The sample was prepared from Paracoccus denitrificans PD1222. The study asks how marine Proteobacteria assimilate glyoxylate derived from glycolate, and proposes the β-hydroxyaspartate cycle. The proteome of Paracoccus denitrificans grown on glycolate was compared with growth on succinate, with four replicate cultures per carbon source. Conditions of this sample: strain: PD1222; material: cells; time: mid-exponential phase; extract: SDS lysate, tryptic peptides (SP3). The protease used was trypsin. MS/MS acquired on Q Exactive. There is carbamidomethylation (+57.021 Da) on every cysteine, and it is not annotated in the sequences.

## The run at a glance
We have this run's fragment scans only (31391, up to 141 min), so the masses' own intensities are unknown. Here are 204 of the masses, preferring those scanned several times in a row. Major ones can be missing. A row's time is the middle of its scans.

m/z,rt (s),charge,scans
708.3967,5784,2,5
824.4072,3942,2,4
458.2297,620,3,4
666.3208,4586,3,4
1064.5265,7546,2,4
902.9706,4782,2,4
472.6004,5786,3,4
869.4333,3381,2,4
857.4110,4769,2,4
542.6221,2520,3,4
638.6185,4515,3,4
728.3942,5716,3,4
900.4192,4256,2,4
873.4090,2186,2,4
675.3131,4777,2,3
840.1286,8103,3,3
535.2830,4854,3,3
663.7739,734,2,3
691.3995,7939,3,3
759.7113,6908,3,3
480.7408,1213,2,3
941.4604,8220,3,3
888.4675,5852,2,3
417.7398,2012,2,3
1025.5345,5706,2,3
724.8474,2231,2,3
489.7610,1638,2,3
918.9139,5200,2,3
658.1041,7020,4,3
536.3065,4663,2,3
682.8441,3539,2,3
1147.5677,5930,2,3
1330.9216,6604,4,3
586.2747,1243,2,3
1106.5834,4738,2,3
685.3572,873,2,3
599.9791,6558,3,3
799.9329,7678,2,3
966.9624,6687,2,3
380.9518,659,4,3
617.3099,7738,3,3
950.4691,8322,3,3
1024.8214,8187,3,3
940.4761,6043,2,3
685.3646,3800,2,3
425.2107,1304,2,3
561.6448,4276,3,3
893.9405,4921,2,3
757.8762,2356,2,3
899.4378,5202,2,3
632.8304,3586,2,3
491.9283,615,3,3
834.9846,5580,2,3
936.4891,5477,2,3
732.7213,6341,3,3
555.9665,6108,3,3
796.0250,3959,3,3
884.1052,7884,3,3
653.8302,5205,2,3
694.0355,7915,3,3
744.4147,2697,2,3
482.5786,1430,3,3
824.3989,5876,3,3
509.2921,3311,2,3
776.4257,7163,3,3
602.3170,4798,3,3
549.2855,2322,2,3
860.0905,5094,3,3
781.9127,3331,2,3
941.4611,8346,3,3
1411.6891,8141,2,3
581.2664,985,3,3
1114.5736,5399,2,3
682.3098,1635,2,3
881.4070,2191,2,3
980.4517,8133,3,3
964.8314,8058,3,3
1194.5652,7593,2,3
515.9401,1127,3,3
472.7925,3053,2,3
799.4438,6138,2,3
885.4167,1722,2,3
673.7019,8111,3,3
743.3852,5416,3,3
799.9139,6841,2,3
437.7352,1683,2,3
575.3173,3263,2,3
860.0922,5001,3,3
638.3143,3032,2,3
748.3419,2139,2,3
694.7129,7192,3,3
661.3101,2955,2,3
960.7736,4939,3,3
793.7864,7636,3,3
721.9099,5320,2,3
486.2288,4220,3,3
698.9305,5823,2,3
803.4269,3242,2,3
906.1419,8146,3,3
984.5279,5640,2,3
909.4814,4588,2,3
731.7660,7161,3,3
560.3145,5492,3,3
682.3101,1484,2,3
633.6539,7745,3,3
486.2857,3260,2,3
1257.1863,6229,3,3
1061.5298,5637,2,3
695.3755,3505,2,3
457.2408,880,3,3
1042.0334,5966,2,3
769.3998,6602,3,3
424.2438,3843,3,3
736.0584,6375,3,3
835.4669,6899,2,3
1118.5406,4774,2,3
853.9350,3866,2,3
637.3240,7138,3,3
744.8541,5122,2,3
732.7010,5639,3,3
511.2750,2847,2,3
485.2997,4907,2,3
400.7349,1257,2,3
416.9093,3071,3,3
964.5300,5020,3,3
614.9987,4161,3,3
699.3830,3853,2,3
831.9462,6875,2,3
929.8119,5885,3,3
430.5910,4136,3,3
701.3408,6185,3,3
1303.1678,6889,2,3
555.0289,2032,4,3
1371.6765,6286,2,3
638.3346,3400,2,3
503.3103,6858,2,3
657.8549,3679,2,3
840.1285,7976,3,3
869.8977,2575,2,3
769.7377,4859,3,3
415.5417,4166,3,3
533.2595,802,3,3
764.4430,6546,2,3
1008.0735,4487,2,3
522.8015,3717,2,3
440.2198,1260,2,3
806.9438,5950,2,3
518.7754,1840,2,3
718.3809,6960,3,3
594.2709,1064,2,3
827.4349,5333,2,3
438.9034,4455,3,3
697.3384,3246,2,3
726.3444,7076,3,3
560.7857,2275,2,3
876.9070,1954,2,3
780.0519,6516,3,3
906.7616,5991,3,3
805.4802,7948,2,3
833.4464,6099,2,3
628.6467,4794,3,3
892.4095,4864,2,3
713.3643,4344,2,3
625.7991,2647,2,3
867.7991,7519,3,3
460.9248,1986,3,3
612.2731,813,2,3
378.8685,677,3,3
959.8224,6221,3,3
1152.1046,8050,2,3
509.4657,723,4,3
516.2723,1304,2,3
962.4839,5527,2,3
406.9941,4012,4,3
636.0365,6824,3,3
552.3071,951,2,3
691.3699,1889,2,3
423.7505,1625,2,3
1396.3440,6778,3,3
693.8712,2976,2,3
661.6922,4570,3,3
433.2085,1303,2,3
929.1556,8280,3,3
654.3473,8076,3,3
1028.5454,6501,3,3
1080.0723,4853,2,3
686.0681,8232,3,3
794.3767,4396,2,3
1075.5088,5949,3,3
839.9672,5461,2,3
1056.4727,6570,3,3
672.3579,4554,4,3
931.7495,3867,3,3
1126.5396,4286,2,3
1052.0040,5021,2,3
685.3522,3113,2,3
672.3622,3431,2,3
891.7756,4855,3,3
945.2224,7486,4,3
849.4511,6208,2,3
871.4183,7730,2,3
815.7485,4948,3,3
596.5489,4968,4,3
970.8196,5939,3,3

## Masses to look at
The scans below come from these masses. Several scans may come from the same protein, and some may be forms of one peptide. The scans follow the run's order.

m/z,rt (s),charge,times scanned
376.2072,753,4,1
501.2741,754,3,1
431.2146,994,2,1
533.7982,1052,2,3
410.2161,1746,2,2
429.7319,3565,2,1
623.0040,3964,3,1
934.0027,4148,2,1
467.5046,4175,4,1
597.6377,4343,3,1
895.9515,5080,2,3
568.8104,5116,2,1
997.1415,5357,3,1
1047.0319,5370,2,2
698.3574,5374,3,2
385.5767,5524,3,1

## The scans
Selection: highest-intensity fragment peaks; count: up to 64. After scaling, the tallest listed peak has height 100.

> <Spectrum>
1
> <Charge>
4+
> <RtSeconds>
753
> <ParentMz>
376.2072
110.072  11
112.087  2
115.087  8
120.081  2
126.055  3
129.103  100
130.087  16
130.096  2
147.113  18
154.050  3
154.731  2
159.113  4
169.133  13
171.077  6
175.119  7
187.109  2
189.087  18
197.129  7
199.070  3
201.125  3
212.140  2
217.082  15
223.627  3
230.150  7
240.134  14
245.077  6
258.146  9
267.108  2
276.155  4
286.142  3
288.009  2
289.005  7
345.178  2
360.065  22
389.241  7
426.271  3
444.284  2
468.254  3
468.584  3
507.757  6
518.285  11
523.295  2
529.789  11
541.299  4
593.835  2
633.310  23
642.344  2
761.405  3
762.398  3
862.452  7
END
Potential peptides:
1) VSEKPVTKDELEK - near certain, 99%
Peaks accounted for: 129.10 = y1-18 | 130.09 = y1-17 | 147.11 = y1 | 159.11 = a2 | 187.11 = b2 | 258.15 = y2-18 | 276.16 = y2 | 345.18 = internal SEK | 389.24 = y3 | 426.27 = internal KPVT | 468.25 = y12^3+ | 518.29 = y4 | 523.30 = b5-18 | 529.79 = y9^2+ | 541.30 = b5 | 593.84 = y10^2+ | 633.31 = y5 | 761.41 = y6 | 862.45 = y7

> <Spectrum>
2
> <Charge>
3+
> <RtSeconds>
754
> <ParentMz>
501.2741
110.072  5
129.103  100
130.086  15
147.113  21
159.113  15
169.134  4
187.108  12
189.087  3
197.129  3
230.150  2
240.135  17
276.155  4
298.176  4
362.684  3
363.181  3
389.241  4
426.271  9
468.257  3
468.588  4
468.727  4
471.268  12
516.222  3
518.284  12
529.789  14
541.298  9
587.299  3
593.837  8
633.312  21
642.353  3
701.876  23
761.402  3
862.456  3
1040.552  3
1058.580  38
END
Same neutral mass as scan 1, at another charge and at about the same time. Recurring here: scan 1's y3, y4, y5, y6, y7, y9^2+, y10^2+ and y12^3+.
Potential peptides:
1) VSEKPVTKDELEK - near certain, 99%
Peaks accounted for: 129.10 = y1-18 | 130.09 = y1-17 | 147.11 = y1 | 159.11 = a2 | 169.13 = internal PV-28 | 187.11 = b2 | 197.13 = internal PV | 230.15 = internal TK | 276.16 = y2 | 298.18 = internal PVT | 389.24 = y3 | 426.27 = internal KPVT | 468.26 = y12^3+ | 468.59 = y12^3+ iso1 | 518.28 = y4 | 529.79 = y9^2+ | 541.30 = b5 | 593.84 = y10^2+ | 633.31 = y5 | 701.88 = y12^2+ | 761.40 = y6 | 862.46 = y7 | 1040.55 = y9-18 | 1058.58 = y9

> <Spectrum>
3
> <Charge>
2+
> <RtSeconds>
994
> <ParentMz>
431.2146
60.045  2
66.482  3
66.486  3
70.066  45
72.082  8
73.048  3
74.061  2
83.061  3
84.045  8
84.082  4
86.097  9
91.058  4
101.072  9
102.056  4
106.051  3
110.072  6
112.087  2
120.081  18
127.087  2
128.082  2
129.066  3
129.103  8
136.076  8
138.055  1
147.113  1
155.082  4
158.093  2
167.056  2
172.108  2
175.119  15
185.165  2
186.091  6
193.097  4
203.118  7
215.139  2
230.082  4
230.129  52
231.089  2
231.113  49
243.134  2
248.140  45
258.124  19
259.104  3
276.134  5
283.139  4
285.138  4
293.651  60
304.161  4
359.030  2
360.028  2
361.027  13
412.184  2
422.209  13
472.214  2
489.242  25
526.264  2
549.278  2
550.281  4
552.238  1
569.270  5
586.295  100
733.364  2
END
Potential peptides:
1) QFPGQER - near certain, 99%
Peaks accounted for: 70.07 = P immonium | 84.05 = E-18 immonium | 101.07 = a1 | 102.06 = E immonium | 112.09 = R-17 immonium | 120.08 = F immonium | 127.09 = internal PG-28 | 155.08 = internal PG | 158.09 = y1-17 | 175.12 = y1 | 248.14 = a2 | 258.12 = b2-18 | 276.13 = b2 | 283.14 = internal PGQ | 285.14 = y5-17^2+ | 293.65 = y5^2+ | 304.16 = y2 | 412.18 = internal PGQE | 422.21 = parent-18^2+ | 472.21 = y4-17 | 489.24 = y4 | 569.27 = y5-17 | 586.30 = y5 | 733.36 = y6

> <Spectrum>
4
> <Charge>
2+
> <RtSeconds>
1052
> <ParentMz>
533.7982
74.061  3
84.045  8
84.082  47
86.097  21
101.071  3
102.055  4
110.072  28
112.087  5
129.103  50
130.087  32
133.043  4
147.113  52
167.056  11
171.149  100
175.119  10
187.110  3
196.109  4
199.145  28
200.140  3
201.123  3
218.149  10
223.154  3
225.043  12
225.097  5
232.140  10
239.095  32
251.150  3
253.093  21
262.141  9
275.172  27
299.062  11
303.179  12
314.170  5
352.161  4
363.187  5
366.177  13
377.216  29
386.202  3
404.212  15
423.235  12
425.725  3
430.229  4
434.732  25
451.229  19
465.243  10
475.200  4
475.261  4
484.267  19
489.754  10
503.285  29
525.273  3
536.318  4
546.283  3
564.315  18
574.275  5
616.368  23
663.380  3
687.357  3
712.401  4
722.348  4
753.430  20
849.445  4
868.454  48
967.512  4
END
Potential peptides:
1) VVDHIVEGAK - near certain, 99%
Peaks accounted for: 84.05 = E-18 immonium | 84.08 = K-17 immonium | 86.10 = L/I immonium | 102.06 = E immonium | 110.07 = H immonium | 129.10 = y1-18 | 130.09 = y1-17 | 147.11 = y1 | 171.15 = a2 | 199.15 = b2 | 200.14 = y2-18 | 201.12 = y2-17 | 218.15 = y2 | 223.15 = internal HI-28 | 225.10 = internal DH-28 | 251.15 = internal HI | 253.09 = internal DH | 275.17 = y3 | 314.17 = b3 | 352.16 = internal VDH | 366.18 = internal DHI | 377.22 = y7^2+ | 386.20 = y4-18 | 404.21 = y4 | 423.24 = a4 | 425.73 = y8-18^2+ | 434.73 = y8^2+ | 451.23 = b4 | 465.24 = internal VDHI | 475.26 = y9-18^2+ | 484.27 = y9^2+ | 503.29 = y5 | 536.32 = a5 | 564.32 = b5 | 616.37 = y6 | 663.38 = b6 | 753.43 = y7 | 849.45 = b8 | 868.45 = y8 | 967.51 = y9

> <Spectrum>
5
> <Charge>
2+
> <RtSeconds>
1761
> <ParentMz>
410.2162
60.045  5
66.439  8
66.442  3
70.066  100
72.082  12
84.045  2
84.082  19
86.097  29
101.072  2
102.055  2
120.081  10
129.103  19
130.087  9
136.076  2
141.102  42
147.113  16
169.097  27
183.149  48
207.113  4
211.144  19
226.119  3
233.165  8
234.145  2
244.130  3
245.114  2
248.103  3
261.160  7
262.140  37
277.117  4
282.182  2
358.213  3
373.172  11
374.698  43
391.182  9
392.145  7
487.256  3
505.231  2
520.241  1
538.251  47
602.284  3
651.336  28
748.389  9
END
Potential peptides:
1) APIFEDK - near certain, 99%
Peaks accounted for: 70.07 = P immonium | 84.05 = E-18 immonium | 84.08 = K-17 immonium | 86.10 = L/I immonium | 102.06 = E immonium | 120.08 = F immonium | 129.10 = y1-18 | 130.09 = y1-17 | 141.10 = a2 | 147.11 = y1 | 169.10 = b2 | 183.15 = internal PI-28 | 211.14 = internal PI | 233.17 = internal IF-28 | 244.13 = y2-18 | 245.11 = y2-17 | 261.16 = internal IF | 262.14 = y2 | 277.12 = internal FE | 282.18 = b3 | 358.21 = internal PIF | 373.17 = y3-18 | 374.70 = y6^2+ | 391.18 = y3 | 392.15 = internal FED | 487.26 = internal PIFE | 505.23 = internal IFED | 520.24 = y4-18 | 538.25 = y4 | 602.28 = internal PIFED | 651.34 = y5 | 748.39 = y6

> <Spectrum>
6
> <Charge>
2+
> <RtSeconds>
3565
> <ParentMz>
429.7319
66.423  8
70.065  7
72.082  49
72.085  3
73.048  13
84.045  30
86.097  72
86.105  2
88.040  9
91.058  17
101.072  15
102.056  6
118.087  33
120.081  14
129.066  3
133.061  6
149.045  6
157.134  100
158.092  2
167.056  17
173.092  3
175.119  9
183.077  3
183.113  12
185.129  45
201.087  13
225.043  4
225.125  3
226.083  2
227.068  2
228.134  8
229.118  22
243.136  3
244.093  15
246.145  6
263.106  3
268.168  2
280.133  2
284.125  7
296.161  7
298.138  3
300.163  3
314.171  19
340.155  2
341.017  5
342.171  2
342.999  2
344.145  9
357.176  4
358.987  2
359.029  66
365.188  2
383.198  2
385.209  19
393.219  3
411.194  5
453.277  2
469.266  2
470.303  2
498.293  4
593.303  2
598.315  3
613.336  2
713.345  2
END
Potential peptides:
1) AIEALDQV - near certain, 99%
Peaks accounted for: 72.08 = V immonium | 84.05 = E-18 immonium | 86.10 = L/I immonium | 88.04 = D immonium | 101.07 = Q immonium | 102.06 = E immonium | 118.09 = y1 | 157.13 = a2 | 173.09 = internal EA-28 | 183.08 = internal EA-18 | 185.13 = b2 | 201.09 = internal EA | 225.13 = internal IE-18 | 228.13 = y2-18 | 229.12 = y2-17 | 243.14 = internal IE | 244.09 = internal DQ | 246.15 = y2 | 296.16 = b3-18 | 314.17 = b3 | 344.15 = y3-17 | 357.18 = internal LDQ | 385.21 = b4 | 498.29 = b5

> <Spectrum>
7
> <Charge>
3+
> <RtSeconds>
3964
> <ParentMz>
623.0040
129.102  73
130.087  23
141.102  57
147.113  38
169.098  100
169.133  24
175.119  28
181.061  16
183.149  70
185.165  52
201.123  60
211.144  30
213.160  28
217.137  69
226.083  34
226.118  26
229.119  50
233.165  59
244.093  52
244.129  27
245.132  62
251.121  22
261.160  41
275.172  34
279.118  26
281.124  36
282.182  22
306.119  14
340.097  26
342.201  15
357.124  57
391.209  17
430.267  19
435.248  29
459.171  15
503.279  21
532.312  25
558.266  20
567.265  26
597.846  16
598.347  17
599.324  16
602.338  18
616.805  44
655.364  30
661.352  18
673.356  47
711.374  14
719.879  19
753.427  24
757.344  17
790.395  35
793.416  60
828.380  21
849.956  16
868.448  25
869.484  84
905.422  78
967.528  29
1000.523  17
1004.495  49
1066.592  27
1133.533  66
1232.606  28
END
Compared with scan 4, this peptide measures about 800.41 Da heavier. Shared peaks include that scan's y1, y3, y5, y7, y8 and y9.
Potential peptides:
1) APIFEDKVVDHIVEGAK - near certain, 99%
Peaks accounted for: 129.10 = y1-18 | 130.09 = y1-17 | 141.10 = a2 | 147.11 = y1 | 169.10 = b2 | 201.12 = y2-17 | 275.17 = y3 | 282.18 = b3 | 342.20 = internal IVE | 503.28 = y5 | 597.85 = y11^2+ | 598.35 = y11^2+ iso1 | 599.32 = y16^3+ | 655.36 = y12^2+ | 711.37 = y13-17^2+ | 719.88 = y13^2+ | 753.43 = y7 | 793.42 = y14^2+ | 849.96 = y15^2+ | 868.45 = y8 | 967.53 = y9 | 1066.59 = y10

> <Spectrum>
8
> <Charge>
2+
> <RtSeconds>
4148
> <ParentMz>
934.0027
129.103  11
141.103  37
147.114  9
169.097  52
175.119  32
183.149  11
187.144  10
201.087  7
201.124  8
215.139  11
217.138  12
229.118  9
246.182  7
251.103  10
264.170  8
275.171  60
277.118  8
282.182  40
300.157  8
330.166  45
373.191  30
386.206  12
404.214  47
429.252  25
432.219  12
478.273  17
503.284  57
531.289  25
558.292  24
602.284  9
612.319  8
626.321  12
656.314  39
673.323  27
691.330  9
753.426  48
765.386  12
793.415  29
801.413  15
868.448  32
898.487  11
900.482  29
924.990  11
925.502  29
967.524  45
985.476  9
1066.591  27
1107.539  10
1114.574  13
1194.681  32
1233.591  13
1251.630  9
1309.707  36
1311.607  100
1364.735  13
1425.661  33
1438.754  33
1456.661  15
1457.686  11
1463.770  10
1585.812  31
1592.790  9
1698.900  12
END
The same neutral mass as scan 7, at another charge, but 3 min later. Recurring here: that scan's y1, y3, y5, y7, y8, y9, y10 and y14^2+.
Potential peptides:
1) APIFEDKVVDHIVEGAK - near certain, 99%
Peaks accounted for: 129.10 = y1-18 | 141.10 = a2 | 147.11 = y1 | 169.10 = b2 | 201.12 = y2-17 | 229.12 = internal VE | 264.17 = b3-18 | 275.17 = y3 | 277.12 = internal FE | 282.18 = b3 | 386.21 = y4-18 | 404.21 = y4 | 429.25 = b4 | 503.28 = y5 | 558.29 = b5 | 602.28 = internal PIFED | 626.32 = b11^2+ | 673.32 = b6 | 753.43 = y7 | 793.42 = y14^2+ | 801.41 = b7 | 868.45 = y8 | 898.49 = y16^2+ | 900.48 = b8 | 924.99 = parent-18^2+ | 925.50 = parent-17^2+ | 967.52 = y9 | 1066.59 = y10 | 1114.57 = b10 | 1194.68 = y11 | 1251.63 = b11 | 1309.71 = y12 | 1364.74 = b12 | 1438.75 = y13 | 1463.77 = b13 | 1585.81 = y14 | 1698.90 = y15

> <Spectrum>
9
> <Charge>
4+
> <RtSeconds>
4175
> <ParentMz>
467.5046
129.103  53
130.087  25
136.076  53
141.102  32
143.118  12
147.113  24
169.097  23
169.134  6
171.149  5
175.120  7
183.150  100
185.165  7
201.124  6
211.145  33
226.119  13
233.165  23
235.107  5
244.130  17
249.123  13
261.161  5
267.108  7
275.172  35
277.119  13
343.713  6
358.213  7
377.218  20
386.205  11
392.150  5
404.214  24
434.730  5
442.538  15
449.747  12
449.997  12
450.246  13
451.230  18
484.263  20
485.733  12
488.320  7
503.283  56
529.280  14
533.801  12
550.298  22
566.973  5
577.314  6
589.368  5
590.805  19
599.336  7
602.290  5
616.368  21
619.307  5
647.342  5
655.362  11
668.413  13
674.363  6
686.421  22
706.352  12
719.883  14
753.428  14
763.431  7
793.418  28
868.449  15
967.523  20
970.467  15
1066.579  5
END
The same neutral mass as scan 7, in a different charge state, but 4 min later. Shared peaks include that scan's y5, y7, y8, y9, y10, y12^2+, y13^2+ and y14^2+.
Potential peptides:
1) APIFEDKVVDHIVEGAK - near certain, 99%
Peaks accounted for: 129.10 = y1-18 | 130.09 = y1-17 | 141.10 = a2 | 147.11 = y1 | 169.10 = b2 | 183.15 = internal PI-28 | 201.12 = y2-17 | 211.15 = internal PI | 233.17 = internal IF-28 | 244.13 = internal DK | 249.12 = internal FE-28 | 261.16 = internal IF | 275.17 = y3 | 277.12 = internal FE | 358.21 = internal PIF | 377.22 = y7^2+ | 386.21 = y4-18 | 404.21 = y4 | 434.73 = y8^2+ | 449.75 = y16^4+ | 450.00 = y16^4+ iso1 | 450.25 = y16^4+ iso2 | 451.23 = internal VVDH | 484.26 = y9^2+ | 503.28 = y5 | 529.28 = y14^3+ | 533.80 = y10^2+ | 566.97 = y15^3+ | 616.37 = y6 | 655.36 = y12^2+ | 719.88 = y13^2+ | 753.43 = y7 | 793.42 = y14^2+ | 868.45 = y8 | 967.52 = y9 | 1066.58 = y10

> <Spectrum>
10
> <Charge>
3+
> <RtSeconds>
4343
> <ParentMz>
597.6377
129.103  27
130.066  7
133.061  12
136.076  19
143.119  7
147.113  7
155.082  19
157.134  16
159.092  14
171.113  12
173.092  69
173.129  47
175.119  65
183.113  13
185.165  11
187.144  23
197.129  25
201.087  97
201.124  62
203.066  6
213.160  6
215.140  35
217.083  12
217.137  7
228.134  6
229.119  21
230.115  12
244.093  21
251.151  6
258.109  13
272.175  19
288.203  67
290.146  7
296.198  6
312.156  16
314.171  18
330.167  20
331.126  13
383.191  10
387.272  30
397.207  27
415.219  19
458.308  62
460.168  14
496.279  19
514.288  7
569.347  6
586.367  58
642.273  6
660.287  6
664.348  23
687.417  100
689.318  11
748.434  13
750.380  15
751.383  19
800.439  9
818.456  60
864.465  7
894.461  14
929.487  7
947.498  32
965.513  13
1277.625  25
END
Potential peptides:
1) AEITVSDQEMTQAVLR - near certain, 99%
Peaks accounted for: 143.12 = internal AV-28 | 171.11 = internal AV | 173.09 = a2 | 173.13 = internal TV-28 | 175.12 = y1 | 183.11 = internal TV-18 | 185.17 = internal VL-28 | 187.14 = internal IT-28 | 197.13 = internal IT-18 | 201.09 = b2 | 201.12 = internal TV | 203.07 = internal SD | 213.16 = internal VL | 215.14 = internal IT | 230.12 = internal TQ | 244.09 = internal DQ | 258.11 = internal QE | 288.20 = y2 | 314.17 = b3 | 331.13 = internal SDQ | 387.27 = y3 | 397.21 = b4-18 | 415.22 = b4 | 458.31 = y4 | 460.17 = internal SDQE | 496.28 = b5-18 | 514.29 = b5 | 586.37 = y5 | 687.42 = y6 | 800.44 = y7-18 | 818.46 = y7 | 929.49 = y8-18 | 947.50 = y8 | 1277.63 = y11

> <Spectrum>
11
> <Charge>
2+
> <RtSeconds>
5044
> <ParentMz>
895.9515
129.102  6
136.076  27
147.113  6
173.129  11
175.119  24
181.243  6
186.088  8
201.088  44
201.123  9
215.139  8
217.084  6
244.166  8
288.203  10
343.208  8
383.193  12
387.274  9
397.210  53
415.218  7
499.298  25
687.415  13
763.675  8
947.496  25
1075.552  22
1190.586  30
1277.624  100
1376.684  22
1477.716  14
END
Same neutral mass as scan 10, in a different charge state, but 12 min later. The peaks in common include that scan's b2, b4, y1, y2, y3, y6, y8 and y11.
Potential peptides:
1) AEITVSDQEMTQAVLR - near certain, 99%
Peaks accounted for: 173.13 = internal TV-28 | 175.12 = y1 | 201.09 = b2 | 201.12 = internal TV | 215.14 = internal IT | 288.20 = y2 | 387.27 = y3 | 397.21 = b4-18 | 415.22 = b4 | 687.42 = y6 | 947.50 = y8 | 1075.55 = y9 | 1190.59 = y10 | 1277.62 = y11 | 1376.68 = y12 | 1477.72 = y13

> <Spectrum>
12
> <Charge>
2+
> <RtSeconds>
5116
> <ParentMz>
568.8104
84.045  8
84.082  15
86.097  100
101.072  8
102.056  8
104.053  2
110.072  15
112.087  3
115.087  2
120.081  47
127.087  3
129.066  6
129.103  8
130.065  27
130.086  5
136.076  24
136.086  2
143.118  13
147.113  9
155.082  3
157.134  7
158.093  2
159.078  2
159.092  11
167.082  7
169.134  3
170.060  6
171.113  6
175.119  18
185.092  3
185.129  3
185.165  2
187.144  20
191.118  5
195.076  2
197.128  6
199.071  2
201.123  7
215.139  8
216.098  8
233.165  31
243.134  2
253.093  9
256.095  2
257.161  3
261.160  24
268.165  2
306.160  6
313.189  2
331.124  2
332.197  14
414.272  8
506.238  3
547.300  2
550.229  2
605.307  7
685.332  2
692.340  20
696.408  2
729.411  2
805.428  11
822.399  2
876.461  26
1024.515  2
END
Potential peptides:
1) LFALSVAEMR - near certain, 99%
Peaks accounted for: 84.05 = E-18 immonium | 86.10 = L/I immonium | 102.06 = E immonium | 104.05 = M immonium | 112.09 = R-17 immonium | 120.08 = F immonium | 143.12 = internal VA-28 | 157.13 = internal AL-28 | 158.09 = y1-17 | 171.11 = internal VA | 175.12 = y1 | 185.13 = internal AL | 201.12 = internal LS | 233.17 = a2 | 261.16 = b2 | 306.16 = y2 | 332.20 = b3 | 506.24 = y4 | 605.31 = y5 | 692.34 = y6 | 805.43 = y7 | 876.46 = y8

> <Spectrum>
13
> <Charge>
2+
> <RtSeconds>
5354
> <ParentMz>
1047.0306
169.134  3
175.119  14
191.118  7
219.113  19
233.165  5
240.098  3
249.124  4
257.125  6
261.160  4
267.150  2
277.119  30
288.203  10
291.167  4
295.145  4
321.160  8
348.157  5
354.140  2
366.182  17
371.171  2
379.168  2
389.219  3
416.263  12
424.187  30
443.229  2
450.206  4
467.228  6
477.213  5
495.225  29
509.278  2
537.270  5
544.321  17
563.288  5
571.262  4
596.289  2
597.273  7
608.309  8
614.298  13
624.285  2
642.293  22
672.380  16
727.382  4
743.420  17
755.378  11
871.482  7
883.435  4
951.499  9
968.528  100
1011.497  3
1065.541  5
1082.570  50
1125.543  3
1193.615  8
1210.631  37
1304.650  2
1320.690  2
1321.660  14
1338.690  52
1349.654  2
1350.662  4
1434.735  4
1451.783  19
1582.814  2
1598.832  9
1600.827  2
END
Potential peptides:
1) AFFEFIQQNPQAQQQLR - near certain, 99%
Peaks accounted for: 175.12 = y1 | 191.12 = a2 | 219.11 = b2 | 233.17 = internal FI-28 | 249.12 = internal FE-28 | 257.13 = internal QQ | 261.16 = internal FI | 267.15 = internal FF-28 | 277.12 = internal FE | 288.20 = y2 | 295.15 = internal FF | 366.18 = b3 | 371.17 = internal QQN | 389.22 = internal FIQ | 416.26 = y3 | 424.19 = internal FFE | 467.23 = a4 | 477.21 = b4-18 | 495.23 = b4 | 537.27 = internal FEFI | 544.32 = y4 | 614.30 = a5 | 624.29 = b5-18 | 642.29 = b5 | 672.38 = y5 | 727.38 = a6 | 743.42 = y6 | 755.38 = b6 | 871.48 = y7 | 883.44 = b7 | 951.50 = y8-17 | 968.53 = y8 | 1011.50 = b8 | 1065.54 = y9-17 | 1082.57 = y9 | 1125.54 = b9 | 1193.62 = y10-17 | 1210.63 = y10 | 1321.66 = y11-17 | 1338.69 = y11 | 1350.66 = b11 | 1434.74 = y12-17 | 1451.78 = y12 | 1598.83 = y13

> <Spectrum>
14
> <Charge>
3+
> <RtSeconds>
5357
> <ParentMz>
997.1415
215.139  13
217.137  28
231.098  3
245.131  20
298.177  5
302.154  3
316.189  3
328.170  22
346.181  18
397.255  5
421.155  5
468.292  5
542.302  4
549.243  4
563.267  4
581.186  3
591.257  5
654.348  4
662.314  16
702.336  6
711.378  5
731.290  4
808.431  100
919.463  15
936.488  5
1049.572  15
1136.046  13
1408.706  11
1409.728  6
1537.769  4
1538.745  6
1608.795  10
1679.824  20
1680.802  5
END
Potential peptides:
1) MLTLTCPYCGIAAEETELQPGGEAHLK - near certain, 99%
Peaks accounted for: 215.14 = internal LT | 217.14 = a2 | 231.10 = internal ET | 245.13 = b2 | 328.17 = b3-18 | 346.18 = b3 | 397.26 = y3 | 421.16 = internal CPY | 468.29 = y4 | 542.30 = b5-18 | 549.24 = internal PGGEAH | 581.19 = internal CPYC | 591.26 = internal PYCGI | 702.34 = b6-18 | 711.38 = y7 | 808.43 = y8 | 919.46 = y9-17 | 936.49 = y9 | 1049.57 = y10 | 1408.71 = y13 | 1608.80 = y15 | 1679.82 = y16

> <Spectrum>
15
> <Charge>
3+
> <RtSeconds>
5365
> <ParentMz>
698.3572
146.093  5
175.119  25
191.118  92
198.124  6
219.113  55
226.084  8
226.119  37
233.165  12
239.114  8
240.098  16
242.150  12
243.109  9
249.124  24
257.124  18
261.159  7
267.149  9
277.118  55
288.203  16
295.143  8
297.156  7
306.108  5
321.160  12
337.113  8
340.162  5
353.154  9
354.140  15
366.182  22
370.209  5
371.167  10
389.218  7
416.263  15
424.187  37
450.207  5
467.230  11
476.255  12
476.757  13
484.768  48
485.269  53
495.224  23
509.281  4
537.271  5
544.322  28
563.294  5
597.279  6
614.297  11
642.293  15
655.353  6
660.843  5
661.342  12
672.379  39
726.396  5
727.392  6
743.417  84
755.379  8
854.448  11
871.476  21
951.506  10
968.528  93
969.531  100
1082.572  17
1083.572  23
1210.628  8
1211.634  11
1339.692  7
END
Same neutral mass as scan 13, at another charge and at about the same time. Recurring here: that scan's y3, y4, y5, y6, y7, y8, y9 and y10.
Potential peptides:
1) AFFEFIQQNPQAQQQLR - near certain, 99%
Peaks accounted for: 175.12 = y1 | 191.12 = a2 | 198.12 = internal PQ-28 | 219.11 = b2 | 226.12 = internal PQ | 233.17 = internal FI-28 | 242.15 = internal IQ | 243.11 = internal QN | 249.12 = internal FE-28 | 257.12 = internal QQ | 261.16 = internal FI | 267.15 = internal FF-28 | 277.12 = internal FE | 288.20 = y2 | 295.14 = internal FF | 297.16 = internal PQA | 340.16 = internal QNP | 366.18 = b3 | 370.21 = internal IQQ | 371.17 = internal QQN | 389.22 = internal FIQ | 416.26 = y3 | 424.19 = internal FFE | 467.23 = a4 | 476.26 = y8-17^2+ | 476.76 = y8-17^2+ iso1 | 484.77 = y8^2+ | 485.27 = y8^2+ iso1 | 495.22 = b4 | 537.27 = internal FEFI | 544.32 = y4 | 614.30 = a5 | 642.29 = b5 | 655.35 = y5-17 | 672.38 = y5 | 726.40 = y12^2+ | 743.42 = y6 | 755.38 = b6 | 854.45 = y7-17 | 871.48 = y7 | 951.51 = y8-17 | 968.53 = y8 | 969.53 = y8 iso1 | 1082.57 = y9 | 1083.57 = y9 iso1 | 1210.63 = y10 | 1211.63 = y10 iso1

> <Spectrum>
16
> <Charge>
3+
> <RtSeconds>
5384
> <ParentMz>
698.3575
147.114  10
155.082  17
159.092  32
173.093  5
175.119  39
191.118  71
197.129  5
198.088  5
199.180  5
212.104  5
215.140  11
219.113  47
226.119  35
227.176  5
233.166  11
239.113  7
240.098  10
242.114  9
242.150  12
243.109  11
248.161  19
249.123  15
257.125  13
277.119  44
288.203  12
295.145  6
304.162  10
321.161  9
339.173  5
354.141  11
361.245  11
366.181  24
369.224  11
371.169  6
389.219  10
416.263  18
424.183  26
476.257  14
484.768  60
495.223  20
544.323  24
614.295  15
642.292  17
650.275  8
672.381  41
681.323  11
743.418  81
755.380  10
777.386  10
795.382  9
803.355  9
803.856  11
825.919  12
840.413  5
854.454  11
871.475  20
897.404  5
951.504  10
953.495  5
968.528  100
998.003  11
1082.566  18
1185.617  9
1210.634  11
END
Same precursor as scan 15 and at about the same time. The peaks in common include that scan's y4, y5, y6, y7, y8, y8^2+, y9 and y10.
Potential peptides:
1) AFFEFIQQNPQAQQQLR - near certain, 99%
Peaks accounted for: 175.12 = y1 | 191.12 = a2 | 212.10 = internal NP | 219.11 = b2 | 226.12 = internal PQ | 242.15 = internal IQ | 243.11 = internal QN | 249.12 = internal FE-28 | 257.13 = internal QQ | 277.12 = internal FE | 288.20 = y2 | 295.15 = internal FF | 366.18 = b3 | 371.17 = internal QQN | 389.22 = internal FIQ | 416.26 = y3 | 476.26 = y8-17^2+ | 484.77 = y8^2+ | 495.22 = b4 | 544.32 = y4 | 614.30 = a5 | 642.29 = b5 | 672.38 = y5 | 743.42 = y6 | 755.38 = b6 | 854.45 = y7-17 | 871.48 = y7 | 951.50 = y8-17 | 968.53 = y8 | 1082.57 = y9 | 1210.63 = y10

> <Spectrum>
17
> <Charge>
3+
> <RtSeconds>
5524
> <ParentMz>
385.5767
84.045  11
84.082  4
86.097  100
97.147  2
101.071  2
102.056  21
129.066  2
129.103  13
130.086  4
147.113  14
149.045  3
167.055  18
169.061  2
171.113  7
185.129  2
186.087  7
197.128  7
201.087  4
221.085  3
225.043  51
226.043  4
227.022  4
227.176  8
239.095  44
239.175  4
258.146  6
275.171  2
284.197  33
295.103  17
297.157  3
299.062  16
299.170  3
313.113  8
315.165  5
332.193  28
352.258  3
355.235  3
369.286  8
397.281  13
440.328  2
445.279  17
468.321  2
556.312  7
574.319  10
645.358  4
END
Potential peptides:
1) LGLLLAEIGQK - near certain, 99%
Peaks accounted for: 84.05 = E-18 immonium | 84.08 = K-17 immonium | 86.10 = L/I immonium | 101.07 = Q immonium | 102.06 = E immonium | 129.10 = y1-18 | 130.09 = y1-17 | 147.11 = y1 | 171.11 = b2 | 185.13 = internal LA | 186.09 = internal GQ | 201.09 = internal AE | 227.18 = internal LL | 258.15 = y2-17 | 275.17 = y2 | 284.20 = b3 | 299.17 = internal IGQ | 315.17 = y3-17 | 332.19 = y3 | 369.29 = a4 | 397.28 = b4 | 445.28 = y4 | 556.31 = y5-18 | 574.32 = y5 | 645.36 = y6

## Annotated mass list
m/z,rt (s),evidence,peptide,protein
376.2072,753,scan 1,VSEKPVTKDELEK,tig
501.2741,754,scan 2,VSEKPVTKDELEK,tig
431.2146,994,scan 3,QFPGQER,tig
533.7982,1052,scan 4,VVDHIVEGAK,tig
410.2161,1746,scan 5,APIFEDK,tig
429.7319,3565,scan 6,AIEALDQV,tig
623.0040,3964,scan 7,APIFEDKVVDHIVEGAK,tig
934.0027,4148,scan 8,APIFEDKVVDHIVEGAK,tig
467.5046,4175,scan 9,APIFEDKVVDHIVEGAK,tig
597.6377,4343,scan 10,AEITVSDQEMTQAVLR,tig
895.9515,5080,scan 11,AEITVSDQEMTQAVLR,tig
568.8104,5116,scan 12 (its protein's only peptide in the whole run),LFALSVAEMR,Auxin Efflux Carrier (A1B3Z6) (rests on one peptide)
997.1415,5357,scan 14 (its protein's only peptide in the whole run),MLTLTCPYCGIAAEETELQPGGEAHLK,"Sarcosine oxidase, delta subunit, heterotetrameric (A1AZD2) (rests on one peptide)"
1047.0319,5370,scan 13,AFFEFIQQNPQAQQQLR,tig
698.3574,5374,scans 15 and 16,AFFEFIQQNPQAQQQLR,tig
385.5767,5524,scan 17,LGLLLAEIGQK,tig

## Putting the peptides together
- Scans 1, 2, 3, 4, 5, 6, 7, 8, 9, 10, 11, 13, 15, 16 and 17: 9 peptides of Trigger factor (tig, A1B0F4). These scans cover residues 353-379 and 383-444 of its 444 residues.